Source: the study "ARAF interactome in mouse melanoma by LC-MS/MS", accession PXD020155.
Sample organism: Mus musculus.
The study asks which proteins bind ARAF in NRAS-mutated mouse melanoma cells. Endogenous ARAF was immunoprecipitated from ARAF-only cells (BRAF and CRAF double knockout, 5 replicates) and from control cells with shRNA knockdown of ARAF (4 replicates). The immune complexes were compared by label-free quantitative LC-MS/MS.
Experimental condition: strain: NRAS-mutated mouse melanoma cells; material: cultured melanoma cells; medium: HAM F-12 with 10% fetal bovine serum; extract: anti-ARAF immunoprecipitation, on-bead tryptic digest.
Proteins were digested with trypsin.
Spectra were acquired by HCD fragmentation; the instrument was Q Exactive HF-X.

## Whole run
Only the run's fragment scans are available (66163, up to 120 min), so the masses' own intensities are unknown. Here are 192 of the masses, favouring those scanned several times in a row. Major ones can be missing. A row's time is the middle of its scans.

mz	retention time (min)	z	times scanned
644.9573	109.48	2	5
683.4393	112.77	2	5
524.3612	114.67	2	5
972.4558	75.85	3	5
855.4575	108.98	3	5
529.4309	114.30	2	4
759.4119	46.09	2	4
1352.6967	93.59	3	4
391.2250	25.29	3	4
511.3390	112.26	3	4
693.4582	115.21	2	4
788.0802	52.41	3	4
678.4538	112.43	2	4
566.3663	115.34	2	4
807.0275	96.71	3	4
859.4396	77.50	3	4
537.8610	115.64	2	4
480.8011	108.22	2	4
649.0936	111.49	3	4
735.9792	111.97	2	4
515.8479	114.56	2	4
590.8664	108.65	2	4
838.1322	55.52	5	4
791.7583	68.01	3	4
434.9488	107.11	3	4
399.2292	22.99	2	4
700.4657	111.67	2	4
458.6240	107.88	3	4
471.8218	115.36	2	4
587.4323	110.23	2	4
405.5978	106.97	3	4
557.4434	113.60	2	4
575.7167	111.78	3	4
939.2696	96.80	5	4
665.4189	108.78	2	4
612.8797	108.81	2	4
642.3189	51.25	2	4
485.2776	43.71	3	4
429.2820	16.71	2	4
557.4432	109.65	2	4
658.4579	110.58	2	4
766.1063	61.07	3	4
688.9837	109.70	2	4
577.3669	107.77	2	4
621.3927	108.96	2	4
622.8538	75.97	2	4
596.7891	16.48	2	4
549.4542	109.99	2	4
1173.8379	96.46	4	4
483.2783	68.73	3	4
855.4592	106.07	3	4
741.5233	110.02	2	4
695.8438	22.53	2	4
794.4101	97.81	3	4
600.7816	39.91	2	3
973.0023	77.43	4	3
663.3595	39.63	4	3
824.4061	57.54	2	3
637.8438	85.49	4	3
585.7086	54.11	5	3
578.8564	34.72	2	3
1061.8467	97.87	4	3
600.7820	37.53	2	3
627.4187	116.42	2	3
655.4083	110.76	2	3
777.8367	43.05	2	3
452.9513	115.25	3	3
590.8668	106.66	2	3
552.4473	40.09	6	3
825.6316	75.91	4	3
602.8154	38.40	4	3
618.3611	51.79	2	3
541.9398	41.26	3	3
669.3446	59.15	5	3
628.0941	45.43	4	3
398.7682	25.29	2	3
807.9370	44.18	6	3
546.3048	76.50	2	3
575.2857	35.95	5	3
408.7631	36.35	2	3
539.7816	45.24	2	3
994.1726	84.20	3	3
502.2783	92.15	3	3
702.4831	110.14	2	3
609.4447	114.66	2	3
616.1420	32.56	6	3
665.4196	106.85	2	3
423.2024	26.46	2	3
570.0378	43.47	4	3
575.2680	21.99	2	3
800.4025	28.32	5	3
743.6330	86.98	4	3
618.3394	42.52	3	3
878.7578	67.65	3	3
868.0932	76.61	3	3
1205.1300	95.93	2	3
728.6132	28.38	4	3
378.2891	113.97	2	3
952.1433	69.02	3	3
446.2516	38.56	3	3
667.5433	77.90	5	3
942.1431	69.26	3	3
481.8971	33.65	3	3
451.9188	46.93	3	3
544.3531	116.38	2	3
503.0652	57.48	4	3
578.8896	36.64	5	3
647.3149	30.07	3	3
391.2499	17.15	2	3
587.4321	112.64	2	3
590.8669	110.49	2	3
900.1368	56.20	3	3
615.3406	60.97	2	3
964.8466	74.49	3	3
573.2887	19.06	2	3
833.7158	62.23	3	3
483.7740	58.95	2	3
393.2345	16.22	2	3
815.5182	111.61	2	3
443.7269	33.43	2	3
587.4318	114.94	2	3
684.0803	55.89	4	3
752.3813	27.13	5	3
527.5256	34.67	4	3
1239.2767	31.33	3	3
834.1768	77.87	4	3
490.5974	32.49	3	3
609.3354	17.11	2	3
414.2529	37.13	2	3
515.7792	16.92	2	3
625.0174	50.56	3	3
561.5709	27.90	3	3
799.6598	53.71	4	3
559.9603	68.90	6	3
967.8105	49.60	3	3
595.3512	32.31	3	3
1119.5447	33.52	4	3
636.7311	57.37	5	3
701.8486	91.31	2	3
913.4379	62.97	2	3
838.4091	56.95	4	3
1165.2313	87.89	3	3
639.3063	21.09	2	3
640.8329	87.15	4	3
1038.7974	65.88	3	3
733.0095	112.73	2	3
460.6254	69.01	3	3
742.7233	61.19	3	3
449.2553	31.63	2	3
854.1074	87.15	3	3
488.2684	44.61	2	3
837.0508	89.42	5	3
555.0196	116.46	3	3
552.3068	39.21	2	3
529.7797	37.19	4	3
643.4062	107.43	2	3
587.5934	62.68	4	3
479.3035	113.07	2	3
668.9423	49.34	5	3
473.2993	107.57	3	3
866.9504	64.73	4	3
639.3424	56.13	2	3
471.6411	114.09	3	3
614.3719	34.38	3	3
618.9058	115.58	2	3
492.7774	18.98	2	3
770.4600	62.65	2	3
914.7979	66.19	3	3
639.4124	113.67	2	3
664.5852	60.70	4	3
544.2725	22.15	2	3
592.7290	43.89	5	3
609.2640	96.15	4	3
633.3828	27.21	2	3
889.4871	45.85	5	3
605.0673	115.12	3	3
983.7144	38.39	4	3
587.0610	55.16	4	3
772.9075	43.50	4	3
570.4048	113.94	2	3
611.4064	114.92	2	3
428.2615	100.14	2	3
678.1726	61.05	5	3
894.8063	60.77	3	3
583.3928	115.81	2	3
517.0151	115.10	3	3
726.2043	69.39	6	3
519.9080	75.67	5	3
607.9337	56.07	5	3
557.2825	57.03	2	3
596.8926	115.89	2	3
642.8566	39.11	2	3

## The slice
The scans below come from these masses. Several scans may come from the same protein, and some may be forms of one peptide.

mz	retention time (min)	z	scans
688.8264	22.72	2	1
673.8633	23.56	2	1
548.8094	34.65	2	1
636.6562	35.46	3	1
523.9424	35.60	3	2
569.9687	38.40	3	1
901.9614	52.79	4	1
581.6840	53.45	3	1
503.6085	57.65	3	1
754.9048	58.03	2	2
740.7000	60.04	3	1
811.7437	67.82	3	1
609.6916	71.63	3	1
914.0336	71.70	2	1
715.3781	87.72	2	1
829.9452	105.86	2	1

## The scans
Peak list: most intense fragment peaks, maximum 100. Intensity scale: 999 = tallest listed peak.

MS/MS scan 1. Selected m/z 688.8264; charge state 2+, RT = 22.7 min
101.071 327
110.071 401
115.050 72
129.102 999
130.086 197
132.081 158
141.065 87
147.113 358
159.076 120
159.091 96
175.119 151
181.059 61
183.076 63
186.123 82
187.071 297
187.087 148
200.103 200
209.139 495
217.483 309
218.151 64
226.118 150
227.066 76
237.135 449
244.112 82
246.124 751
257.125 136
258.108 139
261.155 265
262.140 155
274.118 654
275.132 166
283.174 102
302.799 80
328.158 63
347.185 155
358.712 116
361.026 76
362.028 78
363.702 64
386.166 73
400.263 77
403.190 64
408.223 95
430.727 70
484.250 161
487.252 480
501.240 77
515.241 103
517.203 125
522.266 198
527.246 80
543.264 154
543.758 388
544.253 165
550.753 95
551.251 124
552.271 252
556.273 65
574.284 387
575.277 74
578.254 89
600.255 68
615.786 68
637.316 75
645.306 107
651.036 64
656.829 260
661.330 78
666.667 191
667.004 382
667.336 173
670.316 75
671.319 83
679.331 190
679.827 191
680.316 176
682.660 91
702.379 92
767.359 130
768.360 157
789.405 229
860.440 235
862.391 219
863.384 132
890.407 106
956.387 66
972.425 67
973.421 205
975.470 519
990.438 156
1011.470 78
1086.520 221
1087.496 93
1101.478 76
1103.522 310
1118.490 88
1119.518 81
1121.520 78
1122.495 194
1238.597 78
Interpretation: SWQDASKSPQDK
Confidence in the match: very strong, 99%
Peak identities:
imm. Q 101.071
y1-18 129.102
y1-17 130.086
y1 147.113
imm. W 159.091
a2 246.124
y2 262.140
b2 274.118
y8^2+ 430.727
y4 487.252
b4 517.203
y10-18^2+ 543.264
y10-17^2+ 543.758
y10^2+ 552.271
y5-18 556.273
y5 574.284
y11^2+ 645.306
precursor-18^2+ 679.827
precursor-17^2+ 680.316
y6 702.379
y7 789.405
y8 860.440
b8 890.407
y9 975.470
y10-17 1086.520
y10 1103.522

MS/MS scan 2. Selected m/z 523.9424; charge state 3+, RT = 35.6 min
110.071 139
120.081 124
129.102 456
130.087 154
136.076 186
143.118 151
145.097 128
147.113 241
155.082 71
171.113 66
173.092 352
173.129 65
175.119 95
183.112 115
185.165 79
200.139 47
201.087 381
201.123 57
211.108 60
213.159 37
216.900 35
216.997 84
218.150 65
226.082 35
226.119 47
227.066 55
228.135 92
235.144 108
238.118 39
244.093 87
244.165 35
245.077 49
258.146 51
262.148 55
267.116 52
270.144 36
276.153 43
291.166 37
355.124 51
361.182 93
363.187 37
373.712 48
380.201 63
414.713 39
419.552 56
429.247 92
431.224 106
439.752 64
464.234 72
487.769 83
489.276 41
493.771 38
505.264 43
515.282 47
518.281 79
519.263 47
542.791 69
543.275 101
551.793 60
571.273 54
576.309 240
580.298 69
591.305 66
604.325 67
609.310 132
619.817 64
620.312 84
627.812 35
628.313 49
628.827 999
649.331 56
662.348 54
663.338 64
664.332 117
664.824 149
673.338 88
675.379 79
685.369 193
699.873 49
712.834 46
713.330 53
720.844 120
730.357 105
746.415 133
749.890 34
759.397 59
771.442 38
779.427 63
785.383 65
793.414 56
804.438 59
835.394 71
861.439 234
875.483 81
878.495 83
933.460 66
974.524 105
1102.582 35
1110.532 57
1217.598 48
Interpretation: AEIPAREPLETSEK
Confidence in the match: very strong, 99%
Peak identities:
y1-18 129.102
y1-17 130.087
y1 147.113
a2 173.092
b2 201.087
y2-18 258.146
y2 276.153
y3 363.187
y11^3+ 419.552
y4 464.234
b9^2+ 489.276
y10^2+ 580.298
b11^2+ 604.325
y11-18^2+ 619.817
y11-17^2+ 620.312
y11^2+ 628.827
y12^2+ 685.369
y13^2+ 749.890

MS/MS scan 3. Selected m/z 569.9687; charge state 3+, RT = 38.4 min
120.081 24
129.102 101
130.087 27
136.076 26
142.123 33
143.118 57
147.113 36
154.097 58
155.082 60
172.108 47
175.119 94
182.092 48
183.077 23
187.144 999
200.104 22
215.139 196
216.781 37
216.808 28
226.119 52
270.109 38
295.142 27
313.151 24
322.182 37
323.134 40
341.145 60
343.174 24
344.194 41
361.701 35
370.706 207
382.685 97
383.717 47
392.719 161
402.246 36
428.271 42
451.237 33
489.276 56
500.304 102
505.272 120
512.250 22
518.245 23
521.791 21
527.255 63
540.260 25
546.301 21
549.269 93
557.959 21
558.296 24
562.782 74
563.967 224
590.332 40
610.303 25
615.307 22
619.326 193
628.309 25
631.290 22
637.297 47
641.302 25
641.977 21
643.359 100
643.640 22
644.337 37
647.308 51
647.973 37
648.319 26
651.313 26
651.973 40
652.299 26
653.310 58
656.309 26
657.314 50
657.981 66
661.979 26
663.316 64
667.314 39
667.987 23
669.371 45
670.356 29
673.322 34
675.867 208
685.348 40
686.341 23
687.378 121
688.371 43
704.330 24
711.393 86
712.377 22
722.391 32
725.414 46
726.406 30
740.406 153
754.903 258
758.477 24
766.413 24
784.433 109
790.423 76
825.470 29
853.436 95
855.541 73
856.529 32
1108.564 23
Interpretation: QASALIDRPAPHFER
Confidence in the match: very strong, 99%
Peak identities:
imm. F 120.081
a2 172.108
y1 175.119
b2-18 182.092
b2-17 183.077
b2 200.104
y3^2+ 226.119
b3-17 270.109
b4-17 341.145
y5^2+ 343.174
y3 451.237
y8^2+ 505.272
y9^2+ 562.782
precursor-18^3+ 563.967
y10^2+ 619.326
y11^2+ 675.867
y5 685.348
y12^2+ 711.393
y13^2+ 754.903
y14^2+ 790.423
y7 853.436

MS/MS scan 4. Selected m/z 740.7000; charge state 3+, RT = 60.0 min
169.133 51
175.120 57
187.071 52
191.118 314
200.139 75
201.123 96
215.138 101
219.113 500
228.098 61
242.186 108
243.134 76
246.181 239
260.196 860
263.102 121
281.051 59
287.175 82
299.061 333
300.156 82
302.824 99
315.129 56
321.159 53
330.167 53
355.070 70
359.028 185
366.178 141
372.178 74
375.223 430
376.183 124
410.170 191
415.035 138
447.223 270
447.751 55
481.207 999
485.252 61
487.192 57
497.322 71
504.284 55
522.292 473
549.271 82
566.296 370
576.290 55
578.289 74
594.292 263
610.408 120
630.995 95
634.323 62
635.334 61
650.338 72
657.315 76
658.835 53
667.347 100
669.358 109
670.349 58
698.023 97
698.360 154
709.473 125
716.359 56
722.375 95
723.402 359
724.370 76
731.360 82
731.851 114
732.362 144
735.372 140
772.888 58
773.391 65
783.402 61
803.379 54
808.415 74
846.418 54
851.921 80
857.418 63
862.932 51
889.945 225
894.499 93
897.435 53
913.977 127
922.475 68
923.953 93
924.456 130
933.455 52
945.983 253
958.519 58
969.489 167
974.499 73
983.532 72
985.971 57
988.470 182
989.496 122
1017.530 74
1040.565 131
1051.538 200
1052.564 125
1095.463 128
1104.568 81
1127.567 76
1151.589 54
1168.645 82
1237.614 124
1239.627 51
Interpretation: GAYGFPVTTQASAPASMGHLTR
Confidence in the match: weak, 50%
Peak identities:
y1 175.120
y9^2+ 485.252
y7-18 783.402
y9 969.489
y11 1127.567

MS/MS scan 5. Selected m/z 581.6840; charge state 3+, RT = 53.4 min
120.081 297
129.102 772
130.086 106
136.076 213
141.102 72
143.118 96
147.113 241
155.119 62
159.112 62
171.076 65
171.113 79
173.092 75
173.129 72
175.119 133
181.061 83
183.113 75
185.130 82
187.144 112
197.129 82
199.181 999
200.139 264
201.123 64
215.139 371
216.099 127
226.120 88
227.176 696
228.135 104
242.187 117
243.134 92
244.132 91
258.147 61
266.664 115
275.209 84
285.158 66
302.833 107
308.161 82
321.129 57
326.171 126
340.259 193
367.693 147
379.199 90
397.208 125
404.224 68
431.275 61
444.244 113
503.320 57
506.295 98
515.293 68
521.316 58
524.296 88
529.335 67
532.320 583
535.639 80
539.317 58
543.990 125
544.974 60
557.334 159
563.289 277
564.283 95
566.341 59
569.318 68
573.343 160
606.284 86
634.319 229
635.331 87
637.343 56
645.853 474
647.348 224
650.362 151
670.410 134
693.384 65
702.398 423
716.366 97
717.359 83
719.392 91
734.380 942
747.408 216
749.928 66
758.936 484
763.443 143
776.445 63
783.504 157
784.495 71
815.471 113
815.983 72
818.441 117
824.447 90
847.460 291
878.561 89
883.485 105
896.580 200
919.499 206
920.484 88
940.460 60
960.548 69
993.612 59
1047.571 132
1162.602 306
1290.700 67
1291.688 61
Interpretation: LLILKDSLISDTRQK
Confidence in the match: very strong, 99%
Peak identities:
y1-18 129.102
y1-17 130.086
y1 147.113
int. SL-28 173.129
int. SL-18 183.113
a2 199.181
int. SL 201.123
b2 227.176
int. LK 242.187
int. KD 244.132
y2-17 258.147
y4^2+ 266.664
b3 340.259
y6^2+ 367.693
y3 431.275
int. LKDS 444.244
y13^3+ 506.295
y4-17 515.293
y9^2+ 524.296
y4 532.320
y14^3+ 543.990
y11-17^2+ 637.343
y11^2+ 645.853
y5 647.348
y12-18^2+ 693.384
y12^2+ 702.398
y6-18 716.366
y6-17 717.359
y6 734.380
y13-18^2+ 749.928
y13^2+ 758.936
b7 783.504
y14^2+ 815.471
y7 847.460
b8-18 878.561
b8 896.580
y8 960.548
y9 1047.571
y10 1162.602
y11 1290.700

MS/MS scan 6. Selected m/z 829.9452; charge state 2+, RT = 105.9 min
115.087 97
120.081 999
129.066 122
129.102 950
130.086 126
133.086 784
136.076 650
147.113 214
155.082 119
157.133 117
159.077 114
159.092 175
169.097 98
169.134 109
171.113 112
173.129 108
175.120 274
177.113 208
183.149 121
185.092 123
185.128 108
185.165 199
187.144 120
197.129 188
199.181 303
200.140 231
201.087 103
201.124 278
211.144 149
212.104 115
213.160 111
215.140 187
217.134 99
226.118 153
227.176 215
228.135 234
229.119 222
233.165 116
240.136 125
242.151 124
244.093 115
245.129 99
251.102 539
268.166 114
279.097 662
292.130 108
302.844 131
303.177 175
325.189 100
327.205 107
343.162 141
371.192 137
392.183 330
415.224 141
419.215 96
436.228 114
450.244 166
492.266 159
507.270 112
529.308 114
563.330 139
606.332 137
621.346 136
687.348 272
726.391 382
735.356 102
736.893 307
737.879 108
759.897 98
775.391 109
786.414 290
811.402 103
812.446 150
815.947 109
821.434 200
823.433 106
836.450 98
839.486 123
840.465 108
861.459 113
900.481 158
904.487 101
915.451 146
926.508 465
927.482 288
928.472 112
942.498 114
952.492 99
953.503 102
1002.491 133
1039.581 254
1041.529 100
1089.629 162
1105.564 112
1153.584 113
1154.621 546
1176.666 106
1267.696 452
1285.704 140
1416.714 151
Interpretation: DYIIDLSLYLFQR
Confidence in the match: very strong, 99%
Peak identities:
imm. F 120.081
imm. Y 136.076
y1 175.120
a2 251.102
b2 279.097
y2 303.177
b3 392.183
y3 450.244
y4 563.330
y5 726.391
precursor-17^2+ 821.434
y6 839.486
y7 926.508
y8 1039.581
y9 1154.621
y10 1267.696

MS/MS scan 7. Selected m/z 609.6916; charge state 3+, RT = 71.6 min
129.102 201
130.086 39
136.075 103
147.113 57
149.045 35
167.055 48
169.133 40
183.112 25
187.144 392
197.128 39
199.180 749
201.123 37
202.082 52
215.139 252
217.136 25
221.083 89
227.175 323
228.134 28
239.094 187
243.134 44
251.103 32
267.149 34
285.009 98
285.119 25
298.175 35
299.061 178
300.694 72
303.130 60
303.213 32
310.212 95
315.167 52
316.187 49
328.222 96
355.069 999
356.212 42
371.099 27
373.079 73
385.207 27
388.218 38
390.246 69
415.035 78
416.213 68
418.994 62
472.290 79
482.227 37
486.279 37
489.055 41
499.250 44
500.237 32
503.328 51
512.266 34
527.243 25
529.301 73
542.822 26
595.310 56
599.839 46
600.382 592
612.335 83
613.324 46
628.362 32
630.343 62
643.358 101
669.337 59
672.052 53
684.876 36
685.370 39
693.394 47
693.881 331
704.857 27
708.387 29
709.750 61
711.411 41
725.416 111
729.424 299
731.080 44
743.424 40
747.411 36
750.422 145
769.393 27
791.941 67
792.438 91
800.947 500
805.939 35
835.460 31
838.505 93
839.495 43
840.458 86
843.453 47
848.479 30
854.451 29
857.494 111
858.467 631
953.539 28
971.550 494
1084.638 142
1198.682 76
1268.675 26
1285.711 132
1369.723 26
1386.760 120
Interpretation: ILTLTSNLLEEPLSRK
Confidence in the match: very strong, 99%
Peak identities:
y1-18 129.102
y1-17 130.086
y1 147.113
int. LS-18 183.112
int. LT-28 187.144
int. LT-18 197.128
a2 199.180
int. LS 201.123
int. SN 202.082
int. LT 215.139
b2 227.175
int. NL 228.134
int. LE 243.134
int. TSN-18 285.119
int. PLS 298.175
y5^2+ 300.694
int. TSN 303.130
y2 303.213
b3-18 310.212
int. SNL 315.167
int. TLT 316.187
b3 328.222
y6-18^2+ 356.212
y3 390.246
int. LTSN 416.213
y8^2+ 486.279
y4 503.328
y9^2+ 542.822
y10^2+ 599.839
y5 600.382
y11^2+ 643.358
y12-18^2+ 684.876
y12-17^2+ 685.370
y12^2+ 693.881
y6-18 711.411
b7-18 725.416
y6 729.424
b7 743.424
y13^2+ 750.422
y14-18^2+ 791.941
y14-17^2+ 792.438
y14^2+ 800.947
b8-18 838.505
y7-18 840.458
y15-18^2+ 848.479
y15^2+ 857.494
y7 858.467
y8-18 953.539
y8 971.550
y9 1084.638
y10 1198.682
y11-17 1268.675
y11 1285.711
y12-17 1369.723
y12 1386.760

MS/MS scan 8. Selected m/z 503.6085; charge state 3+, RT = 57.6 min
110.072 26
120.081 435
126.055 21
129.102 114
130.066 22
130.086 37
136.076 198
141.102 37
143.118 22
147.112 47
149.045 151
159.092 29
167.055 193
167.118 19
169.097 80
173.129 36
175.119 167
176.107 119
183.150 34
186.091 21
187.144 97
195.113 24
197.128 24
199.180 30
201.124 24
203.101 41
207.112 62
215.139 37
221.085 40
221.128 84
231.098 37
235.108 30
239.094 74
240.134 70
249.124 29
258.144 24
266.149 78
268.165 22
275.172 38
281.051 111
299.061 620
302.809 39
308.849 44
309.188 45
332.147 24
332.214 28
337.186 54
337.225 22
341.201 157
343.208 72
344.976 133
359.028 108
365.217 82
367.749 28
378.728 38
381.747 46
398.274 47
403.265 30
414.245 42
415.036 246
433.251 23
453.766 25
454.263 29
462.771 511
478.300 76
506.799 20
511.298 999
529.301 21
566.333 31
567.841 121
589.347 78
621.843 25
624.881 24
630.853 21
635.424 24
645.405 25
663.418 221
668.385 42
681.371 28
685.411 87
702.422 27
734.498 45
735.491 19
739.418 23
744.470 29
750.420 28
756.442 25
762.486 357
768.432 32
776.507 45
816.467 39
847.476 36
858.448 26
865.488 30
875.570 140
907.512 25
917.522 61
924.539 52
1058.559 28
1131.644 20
Interpretation: FTETLTNIWKQK
Confidence in the match: very strong, 99%
Peak identities:
imm. F 120.081
y1-18 129.102
y1-17 130.086
y1 147.112
imm. W 159.092
a2 221.128
b2 249.124
y2-17 258.144
y2 275.172
y5-17^2+ 343.208
y3 403.265
y8-18^2+ 506.799
y9^2+ 566.333
y4 589.347
y10-18^2+ 621.843
y10^2+ 630.853
y11^2+ 681.371
y5-17 685.411
y5 702.422
y6 816.467
y7 917.522
y9 1131.644
Probable co-eluting peptide: LGKVPPAVIIPPAAPLSGRR, 4+, precursor 503.07. Ions: y1 175.119, b4 398.274, b7 663.418, y7 756.442, b8 762.486, b9 875.570, y9 924.539

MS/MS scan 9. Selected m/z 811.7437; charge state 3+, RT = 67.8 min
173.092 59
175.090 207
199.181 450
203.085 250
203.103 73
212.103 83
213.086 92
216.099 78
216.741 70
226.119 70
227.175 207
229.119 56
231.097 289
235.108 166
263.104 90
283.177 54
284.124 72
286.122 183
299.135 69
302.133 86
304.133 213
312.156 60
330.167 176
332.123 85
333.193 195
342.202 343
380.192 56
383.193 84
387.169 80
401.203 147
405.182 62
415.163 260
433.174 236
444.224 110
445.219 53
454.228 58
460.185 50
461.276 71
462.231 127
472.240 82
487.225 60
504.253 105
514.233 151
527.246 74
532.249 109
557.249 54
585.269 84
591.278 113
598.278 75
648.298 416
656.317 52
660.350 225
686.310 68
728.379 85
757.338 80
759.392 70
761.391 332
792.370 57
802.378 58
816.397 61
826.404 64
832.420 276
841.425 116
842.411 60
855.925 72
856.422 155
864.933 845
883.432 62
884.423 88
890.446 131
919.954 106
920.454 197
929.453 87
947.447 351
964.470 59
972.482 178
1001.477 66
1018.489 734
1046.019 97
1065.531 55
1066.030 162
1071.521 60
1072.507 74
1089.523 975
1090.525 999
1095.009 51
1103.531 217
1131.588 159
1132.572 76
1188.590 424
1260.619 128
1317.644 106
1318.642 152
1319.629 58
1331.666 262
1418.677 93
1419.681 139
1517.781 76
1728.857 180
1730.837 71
Interpretation: LLDFSQPNSVAELQETPREMK selected as M+1
Confidence in the match: very strong, 99%
Peak identities:
a2 199.181
b2 227.175
int. PNS 299.135
b3 342.202
int. LQET 472.240
y5 660.350
y13^2+ 759.392
y6 761.391
y14^2+ 816.397
y15-18^2+ 855.925
y15-17^2+ 856.422
y15^2+ 864.933
y7 890.446
y16-18^2+ 919.954
y16-17^2+ 920.454
y17^2+ 972.482
y8-17 1001.477
y8 1018.489
y18^2+ 1046.019
y19-17^2+ 1095.009
y19^2+ 1103.531
y9 1131.588
y10 1260.619
y11 1331.666
y13 1517.781
y15 1728.857

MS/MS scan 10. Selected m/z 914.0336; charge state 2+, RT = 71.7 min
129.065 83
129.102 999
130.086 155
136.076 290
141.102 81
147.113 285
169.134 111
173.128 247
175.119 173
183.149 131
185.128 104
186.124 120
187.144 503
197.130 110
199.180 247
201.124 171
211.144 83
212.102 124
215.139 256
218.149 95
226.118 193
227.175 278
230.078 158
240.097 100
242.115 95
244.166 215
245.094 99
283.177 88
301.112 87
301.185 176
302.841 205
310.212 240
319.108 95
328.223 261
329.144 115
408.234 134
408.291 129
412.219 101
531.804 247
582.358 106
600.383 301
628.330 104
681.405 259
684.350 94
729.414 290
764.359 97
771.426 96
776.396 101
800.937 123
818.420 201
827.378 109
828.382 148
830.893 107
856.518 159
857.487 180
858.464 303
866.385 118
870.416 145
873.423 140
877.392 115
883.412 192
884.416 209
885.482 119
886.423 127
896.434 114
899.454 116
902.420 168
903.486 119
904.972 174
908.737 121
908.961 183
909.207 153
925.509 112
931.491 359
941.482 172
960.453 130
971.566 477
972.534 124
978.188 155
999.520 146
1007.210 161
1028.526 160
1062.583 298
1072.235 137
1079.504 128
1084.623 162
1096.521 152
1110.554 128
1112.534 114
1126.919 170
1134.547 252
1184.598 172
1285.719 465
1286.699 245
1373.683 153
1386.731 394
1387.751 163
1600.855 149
The same neutral mass as scan 7, at another charge and at about the same time. The peaks in common include scan 7's y5, y6, y7, y8, y9, y11, y14^2+ and y15^2+.
Interpretation: ILTLTSNLLEEPLSRK
Confidence in the match: very strong, 99%
Peak identities:
y1-18 129.102
y1-17 130.086
y1 147.113
a2 199.180
b2 227.175
b3-18 310.212
b3 328.223
y5 600.383
y6 729.414
y14^2+ 800.937
b8 856.518
y15^2+ 857.487
y7 858.464
y8 971.566
y9 1084.623
y11 1285.719

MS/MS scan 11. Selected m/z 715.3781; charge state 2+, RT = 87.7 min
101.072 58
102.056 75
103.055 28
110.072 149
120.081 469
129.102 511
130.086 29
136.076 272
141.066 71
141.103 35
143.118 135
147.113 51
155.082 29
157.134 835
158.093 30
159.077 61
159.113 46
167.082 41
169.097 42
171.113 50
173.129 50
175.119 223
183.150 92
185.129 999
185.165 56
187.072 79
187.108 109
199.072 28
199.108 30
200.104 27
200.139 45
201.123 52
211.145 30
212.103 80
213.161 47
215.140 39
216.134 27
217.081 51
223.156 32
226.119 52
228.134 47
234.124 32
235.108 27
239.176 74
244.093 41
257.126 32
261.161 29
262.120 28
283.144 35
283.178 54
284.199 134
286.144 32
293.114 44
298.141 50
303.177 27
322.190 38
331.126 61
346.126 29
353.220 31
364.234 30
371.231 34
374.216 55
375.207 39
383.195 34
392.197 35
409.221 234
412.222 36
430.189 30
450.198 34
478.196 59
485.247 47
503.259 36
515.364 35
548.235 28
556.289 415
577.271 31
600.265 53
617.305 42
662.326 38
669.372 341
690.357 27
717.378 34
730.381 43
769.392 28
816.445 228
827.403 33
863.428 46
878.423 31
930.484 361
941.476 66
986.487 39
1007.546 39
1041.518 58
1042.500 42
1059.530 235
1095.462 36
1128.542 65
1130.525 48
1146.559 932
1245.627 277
Interpretation: ALVSENFIFSFR
Confidence in the match: very strong, 99%
Peak identities:
imm. E 102.056
imm. F 120.081
a2 157.134
y1-17 158.093
int. VS-28 159.113
int. VS-18 169.097
y1 175.119
b2 185.129
int. LV-28 185.165
int. VS 187.108
int. SE-18 199.072
int. LV 213.161
int. SE 217.081
int. NF-28 234.124
int. FS 235.108
int. EN 244.093
int. FI 261.161
int. NF 262.120
b3 284.199
y2 322.190
int. SEN 331.126
b4-18 353.220
b4 371.231
y3-17 392.197
y3 409.221
int. SENF 478.196
y4 556.289
y5 669.372
y6 816.445
y7 930.484
y8-18 1041.518
y8-17 1042.500
y8 1059.530
y9-18 1128.542
y9 1146.559
y10 1245.627

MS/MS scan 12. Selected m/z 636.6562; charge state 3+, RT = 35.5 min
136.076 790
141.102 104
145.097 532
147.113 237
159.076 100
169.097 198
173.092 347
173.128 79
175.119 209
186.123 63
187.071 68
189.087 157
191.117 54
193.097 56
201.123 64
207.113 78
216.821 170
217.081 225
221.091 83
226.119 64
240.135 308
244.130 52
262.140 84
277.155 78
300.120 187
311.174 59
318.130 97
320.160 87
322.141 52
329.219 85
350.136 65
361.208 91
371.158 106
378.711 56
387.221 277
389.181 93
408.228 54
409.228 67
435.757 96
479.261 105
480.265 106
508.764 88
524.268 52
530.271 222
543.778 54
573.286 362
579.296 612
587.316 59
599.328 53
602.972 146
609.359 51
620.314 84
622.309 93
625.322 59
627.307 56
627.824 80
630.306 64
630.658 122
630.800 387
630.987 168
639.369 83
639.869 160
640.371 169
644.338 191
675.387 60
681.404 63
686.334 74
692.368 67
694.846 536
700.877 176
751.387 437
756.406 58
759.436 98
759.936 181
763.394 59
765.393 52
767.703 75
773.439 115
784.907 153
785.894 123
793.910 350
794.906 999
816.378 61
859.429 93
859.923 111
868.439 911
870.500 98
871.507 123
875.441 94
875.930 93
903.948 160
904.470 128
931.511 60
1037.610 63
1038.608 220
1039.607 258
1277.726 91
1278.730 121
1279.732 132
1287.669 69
Interpretation: TAFSLKDEQDQNSLRR
Confidence in the match: very strong, 99%
Peak identities:
a2 145.097
b2 173.092
int. SL-28 173.128
y1 175.119
int. SL 201.123
int. KD 244.130
b3 320.160
int. SLK 329.219
y6-17^2+ 378.711
y6^2+ 387.221
b4-18 389.181
y8^2+ 508.764
y13^3+ 530.271
y9^2+ 573.286
y14^3+ 579.296
y15^3+ 602.972
precursor-18^3+ 630.658
y10^2+ 630.800
precursor-17^3+ 630.987
y11-17^2+ 686.334
y11^2+ 694.846
y12^2+ 751.387
y6-17 756.406
b7 763.394
y6 773.439
y13-18^2+ 785.894
y13^2+ 794.906
y14-18^2+ 859.429
y14-17^2+ 859.923
y14^2+ 868.439
y15^2+ 903.948

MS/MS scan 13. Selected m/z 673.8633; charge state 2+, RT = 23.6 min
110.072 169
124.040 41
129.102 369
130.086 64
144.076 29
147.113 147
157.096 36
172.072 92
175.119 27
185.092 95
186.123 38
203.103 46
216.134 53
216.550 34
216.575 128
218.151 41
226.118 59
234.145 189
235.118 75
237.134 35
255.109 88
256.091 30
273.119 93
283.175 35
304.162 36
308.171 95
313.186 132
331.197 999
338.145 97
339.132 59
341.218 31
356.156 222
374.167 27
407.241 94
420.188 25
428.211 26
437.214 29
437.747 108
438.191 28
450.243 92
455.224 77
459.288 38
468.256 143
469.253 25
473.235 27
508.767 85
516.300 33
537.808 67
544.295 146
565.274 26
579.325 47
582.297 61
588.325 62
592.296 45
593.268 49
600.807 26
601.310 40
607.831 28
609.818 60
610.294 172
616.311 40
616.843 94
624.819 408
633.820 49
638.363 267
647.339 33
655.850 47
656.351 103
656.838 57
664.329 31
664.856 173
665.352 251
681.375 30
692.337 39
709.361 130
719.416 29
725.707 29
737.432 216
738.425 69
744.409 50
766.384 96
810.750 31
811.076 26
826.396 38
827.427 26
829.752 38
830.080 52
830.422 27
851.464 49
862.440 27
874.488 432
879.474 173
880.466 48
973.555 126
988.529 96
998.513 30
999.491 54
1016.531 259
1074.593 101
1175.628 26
Interpretation: no peptide assigned

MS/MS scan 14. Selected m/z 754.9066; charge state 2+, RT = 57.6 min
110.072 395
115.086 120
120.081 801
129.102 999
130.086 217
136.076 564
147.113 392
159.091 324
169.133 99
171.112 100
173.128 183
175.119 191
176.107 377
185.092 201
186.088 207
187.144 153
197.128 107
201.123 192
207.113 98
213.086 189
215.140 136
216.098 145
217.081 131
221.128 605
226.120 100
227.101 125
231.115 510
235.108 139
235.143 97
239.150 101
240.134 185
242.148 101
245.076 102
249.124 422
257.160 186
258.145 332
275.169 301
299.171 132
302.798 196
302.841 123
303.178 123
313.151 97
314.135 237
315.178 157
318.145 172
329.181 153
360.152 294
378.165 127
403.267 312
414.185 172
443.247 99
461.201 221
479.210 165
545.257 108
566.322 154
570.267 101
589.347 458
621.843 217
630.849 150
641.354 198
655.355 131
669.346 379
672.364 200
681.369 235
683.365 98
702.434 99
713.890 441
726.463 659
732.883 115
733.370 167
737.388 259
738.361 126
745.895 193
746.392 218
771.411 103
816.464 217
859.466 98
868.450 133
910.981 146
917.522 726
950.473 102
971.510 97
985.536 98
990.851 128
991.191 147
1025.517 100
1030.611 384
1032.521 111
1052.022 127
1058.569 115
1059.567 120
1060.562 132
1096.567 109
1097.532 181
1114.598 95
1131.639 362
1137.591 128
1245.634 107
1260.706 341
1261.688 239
Same neutral mass as scan 8, at another charge and at about the same time. The peaks in common include that scan's y4, y5, y6, y7, y9, y9^2+, y10^2+ and y11^2+.
Interpretation: FTETLTNIWKQK
Confidence in the match: very strong, 99%
Peak identities:
imm. F 120.081
y1-18 129.102
y1-17 130.086
y1 147.113
imm. W 159.091
int. TL-28 187.144
int. TL-18 197.128
int. TL 215.140
int. TN 216.098
a2 221.128
b2-18 231.115
b2 249.124
y2-18 257.160
y2-17 258.145
y2 275.169
int. WK 315.178
int. LTN 329.181
b3-18 360.152
b3 378.165
y3 403.267
b4-18 461.201
b4 479.210
y9^2+ 566.322
y4 589.347
y10-18^2+ 621.843
y10^2+ 630.849
y11-18^2+ 672.364
y11^2+ 681.369
y5 702.434
precursor-18^2+ 745.895
precursor-17^2+ 746.392
y6 816.464
y7 917.522
y8 1030.611
y9 1131.639
y10 1260.706

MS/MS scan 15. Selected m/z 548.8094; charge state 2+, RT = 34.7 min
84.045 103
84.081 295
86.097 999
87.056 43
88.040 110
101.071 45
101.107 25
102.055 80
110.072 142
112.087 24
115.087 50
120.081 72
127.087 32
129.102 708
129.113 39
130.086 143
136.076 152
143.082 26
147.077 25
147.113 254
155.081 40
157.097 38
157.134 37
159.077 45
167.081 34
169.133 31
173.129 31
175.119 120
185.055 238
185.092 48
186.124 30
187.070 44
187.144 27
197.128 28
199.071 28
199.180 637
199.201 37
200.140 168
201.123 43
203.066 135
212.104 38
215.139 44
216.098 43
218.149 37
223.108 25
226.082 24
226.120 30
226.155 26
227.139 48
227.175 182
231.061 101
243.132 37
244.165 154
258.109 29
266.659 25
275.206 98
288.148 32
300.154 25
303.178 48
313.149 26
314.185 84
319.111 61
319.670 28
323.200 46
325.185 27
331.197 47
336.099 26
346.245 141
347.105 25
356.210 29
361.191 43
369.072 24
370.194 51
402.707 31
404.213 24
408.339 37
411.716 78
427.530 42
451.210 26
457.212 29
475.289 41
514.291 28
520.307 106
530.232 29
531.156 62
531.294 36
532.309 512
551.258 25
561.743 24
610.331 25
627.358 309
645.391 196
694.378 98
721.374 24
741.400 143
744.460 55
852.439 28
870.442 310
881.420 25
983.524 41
Interpretation: IIENPNIQR
Confidence in the match: strong, 85%
Peak identities:
imm. E-18 84.045
imm. L/I 86.097
imm. N 87.056
imm. Q 101.071
imm. E 102.055
imm. R-17 112.087
imm. R 129.113
y1 175.119
a2 199.180
b2 227.175
y2 303.178
y5^2+ 314.185
int. PNI 325.185
y5-17 610.331
y5 627.358
y6 741.400
y7-18 852.439
y7 870.442
y8 983.524

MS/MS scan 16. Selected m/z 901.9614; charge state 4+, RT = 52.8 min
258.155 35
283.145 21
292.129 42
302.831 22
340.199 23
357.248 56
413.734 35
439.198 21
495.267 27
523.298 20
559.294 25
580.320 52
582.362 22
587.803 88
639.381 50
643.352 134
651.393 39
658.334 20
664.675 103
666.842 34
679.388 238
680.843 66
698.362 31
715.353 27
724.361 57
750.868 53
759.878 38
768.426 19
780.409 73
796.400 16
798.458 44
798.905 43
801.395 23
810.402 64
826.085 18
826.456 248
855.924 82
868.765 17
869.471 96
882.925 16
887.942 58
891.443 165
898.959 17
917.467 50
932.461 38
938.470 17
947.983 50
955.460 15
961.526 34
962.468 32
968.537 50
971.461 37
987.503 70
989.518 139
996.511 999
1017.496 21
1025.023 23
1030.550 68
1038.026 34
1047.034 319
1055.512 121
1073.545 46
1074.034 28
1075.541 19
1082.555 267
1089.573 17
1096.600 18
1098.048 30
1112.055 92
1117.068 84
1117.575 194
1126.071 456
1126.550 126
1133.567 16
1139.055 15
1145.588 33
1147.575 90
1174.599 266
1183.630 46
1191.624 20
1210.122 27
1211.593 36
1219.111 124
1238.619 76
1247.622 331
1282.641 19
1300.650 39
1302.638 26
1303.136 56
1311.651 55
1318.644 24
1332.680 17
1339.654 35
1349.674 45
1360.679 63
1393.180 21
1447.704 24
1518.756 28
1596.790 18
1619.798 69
Interpretation: SLDGAAAAESTDRSPRPTSAPAIAQSQVTEGPGAPIK
Confidence in the match: strong, 90%
Peak identities:
y3 357.248
y6 582.362
y7 639.381
y8 768.426
y9 869.471
b20-18^2+ 962.468
y10 968.537
b20^2+ 971.461
b22^2+ 1055.512
y11 1096.600
b23^2+ 1112.055
b24-17^2+ 1139.055
b24^2+ 1147.575
y12 1183.630
b25^2+ 1211.593

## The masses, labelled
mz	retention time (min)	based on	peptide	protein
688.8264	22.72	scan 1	SWQDASKSPQDK	Gvin1
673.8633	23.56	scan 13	unknown	-
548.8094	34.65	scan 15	IIENPNIQR	Atad5
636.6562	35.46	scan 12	TAFSLKDEQDQNSLRR	Atad5
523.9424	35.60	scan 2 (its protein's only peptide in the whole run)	AEIPAREPLETSEK	Pilra (rests on one peptide)
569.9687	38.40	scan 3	QASALIDRPAPHFER	Epb41
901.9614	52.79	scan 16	SLDGAAAAESTDRSPRPTSAPAIAQSQVTEGPGAPIK	Epb41
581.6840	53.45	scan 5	LLILKDSLISDTRQK	Gvin1
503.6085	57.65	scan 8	FTETLTNIWKQK	Gvin1
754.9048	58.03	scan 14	FTETLTNIWKQK	Gvin1
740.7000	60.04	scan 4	GAYGFPVTTQASAPASMGHLTR (only a guess)	Atad5, if the peptide is right
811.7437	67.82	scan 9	LLDFSQPNSVAELQETPREMK selected as M+1	Gvin1
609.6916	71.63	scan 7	ILTLTSNLLEEPLSRK	Gvin1
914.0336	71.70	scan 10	ILTLTSNLLEEPLSRK	Gvin1
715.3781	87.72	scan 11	ALVSENFIFSFR	Gvin1
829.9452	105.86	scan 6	DYIIDLSLYLFQR	Gvin1

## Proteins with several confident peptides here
- Scans 1, 5, 6, 7, 8, 9, 10, 11 and 14: 7 peptides of Interferon-induced very large GTPase 1 (Gvin1, Q80SU7). These scans cover residues 78-98, 1030-1041, 1731-1742, 1784-1799, 1831-1845, 1988-1999 and 2032-2044 of its 2427 residues.
- Scans 3 and 16: 2 peptides of Protein 4.1 (Epb41, P48193). These scans cover residues 520-534 and 543-579 of its 858 residues.
- Scans 12 and 15: 2 peptides of ATPase family AAA domain-containing protein 5 (Atad5, Q4QY64). These scans cover residues 441-449 and 497-512 of its 1826 residues. Scan 4 may belong here too.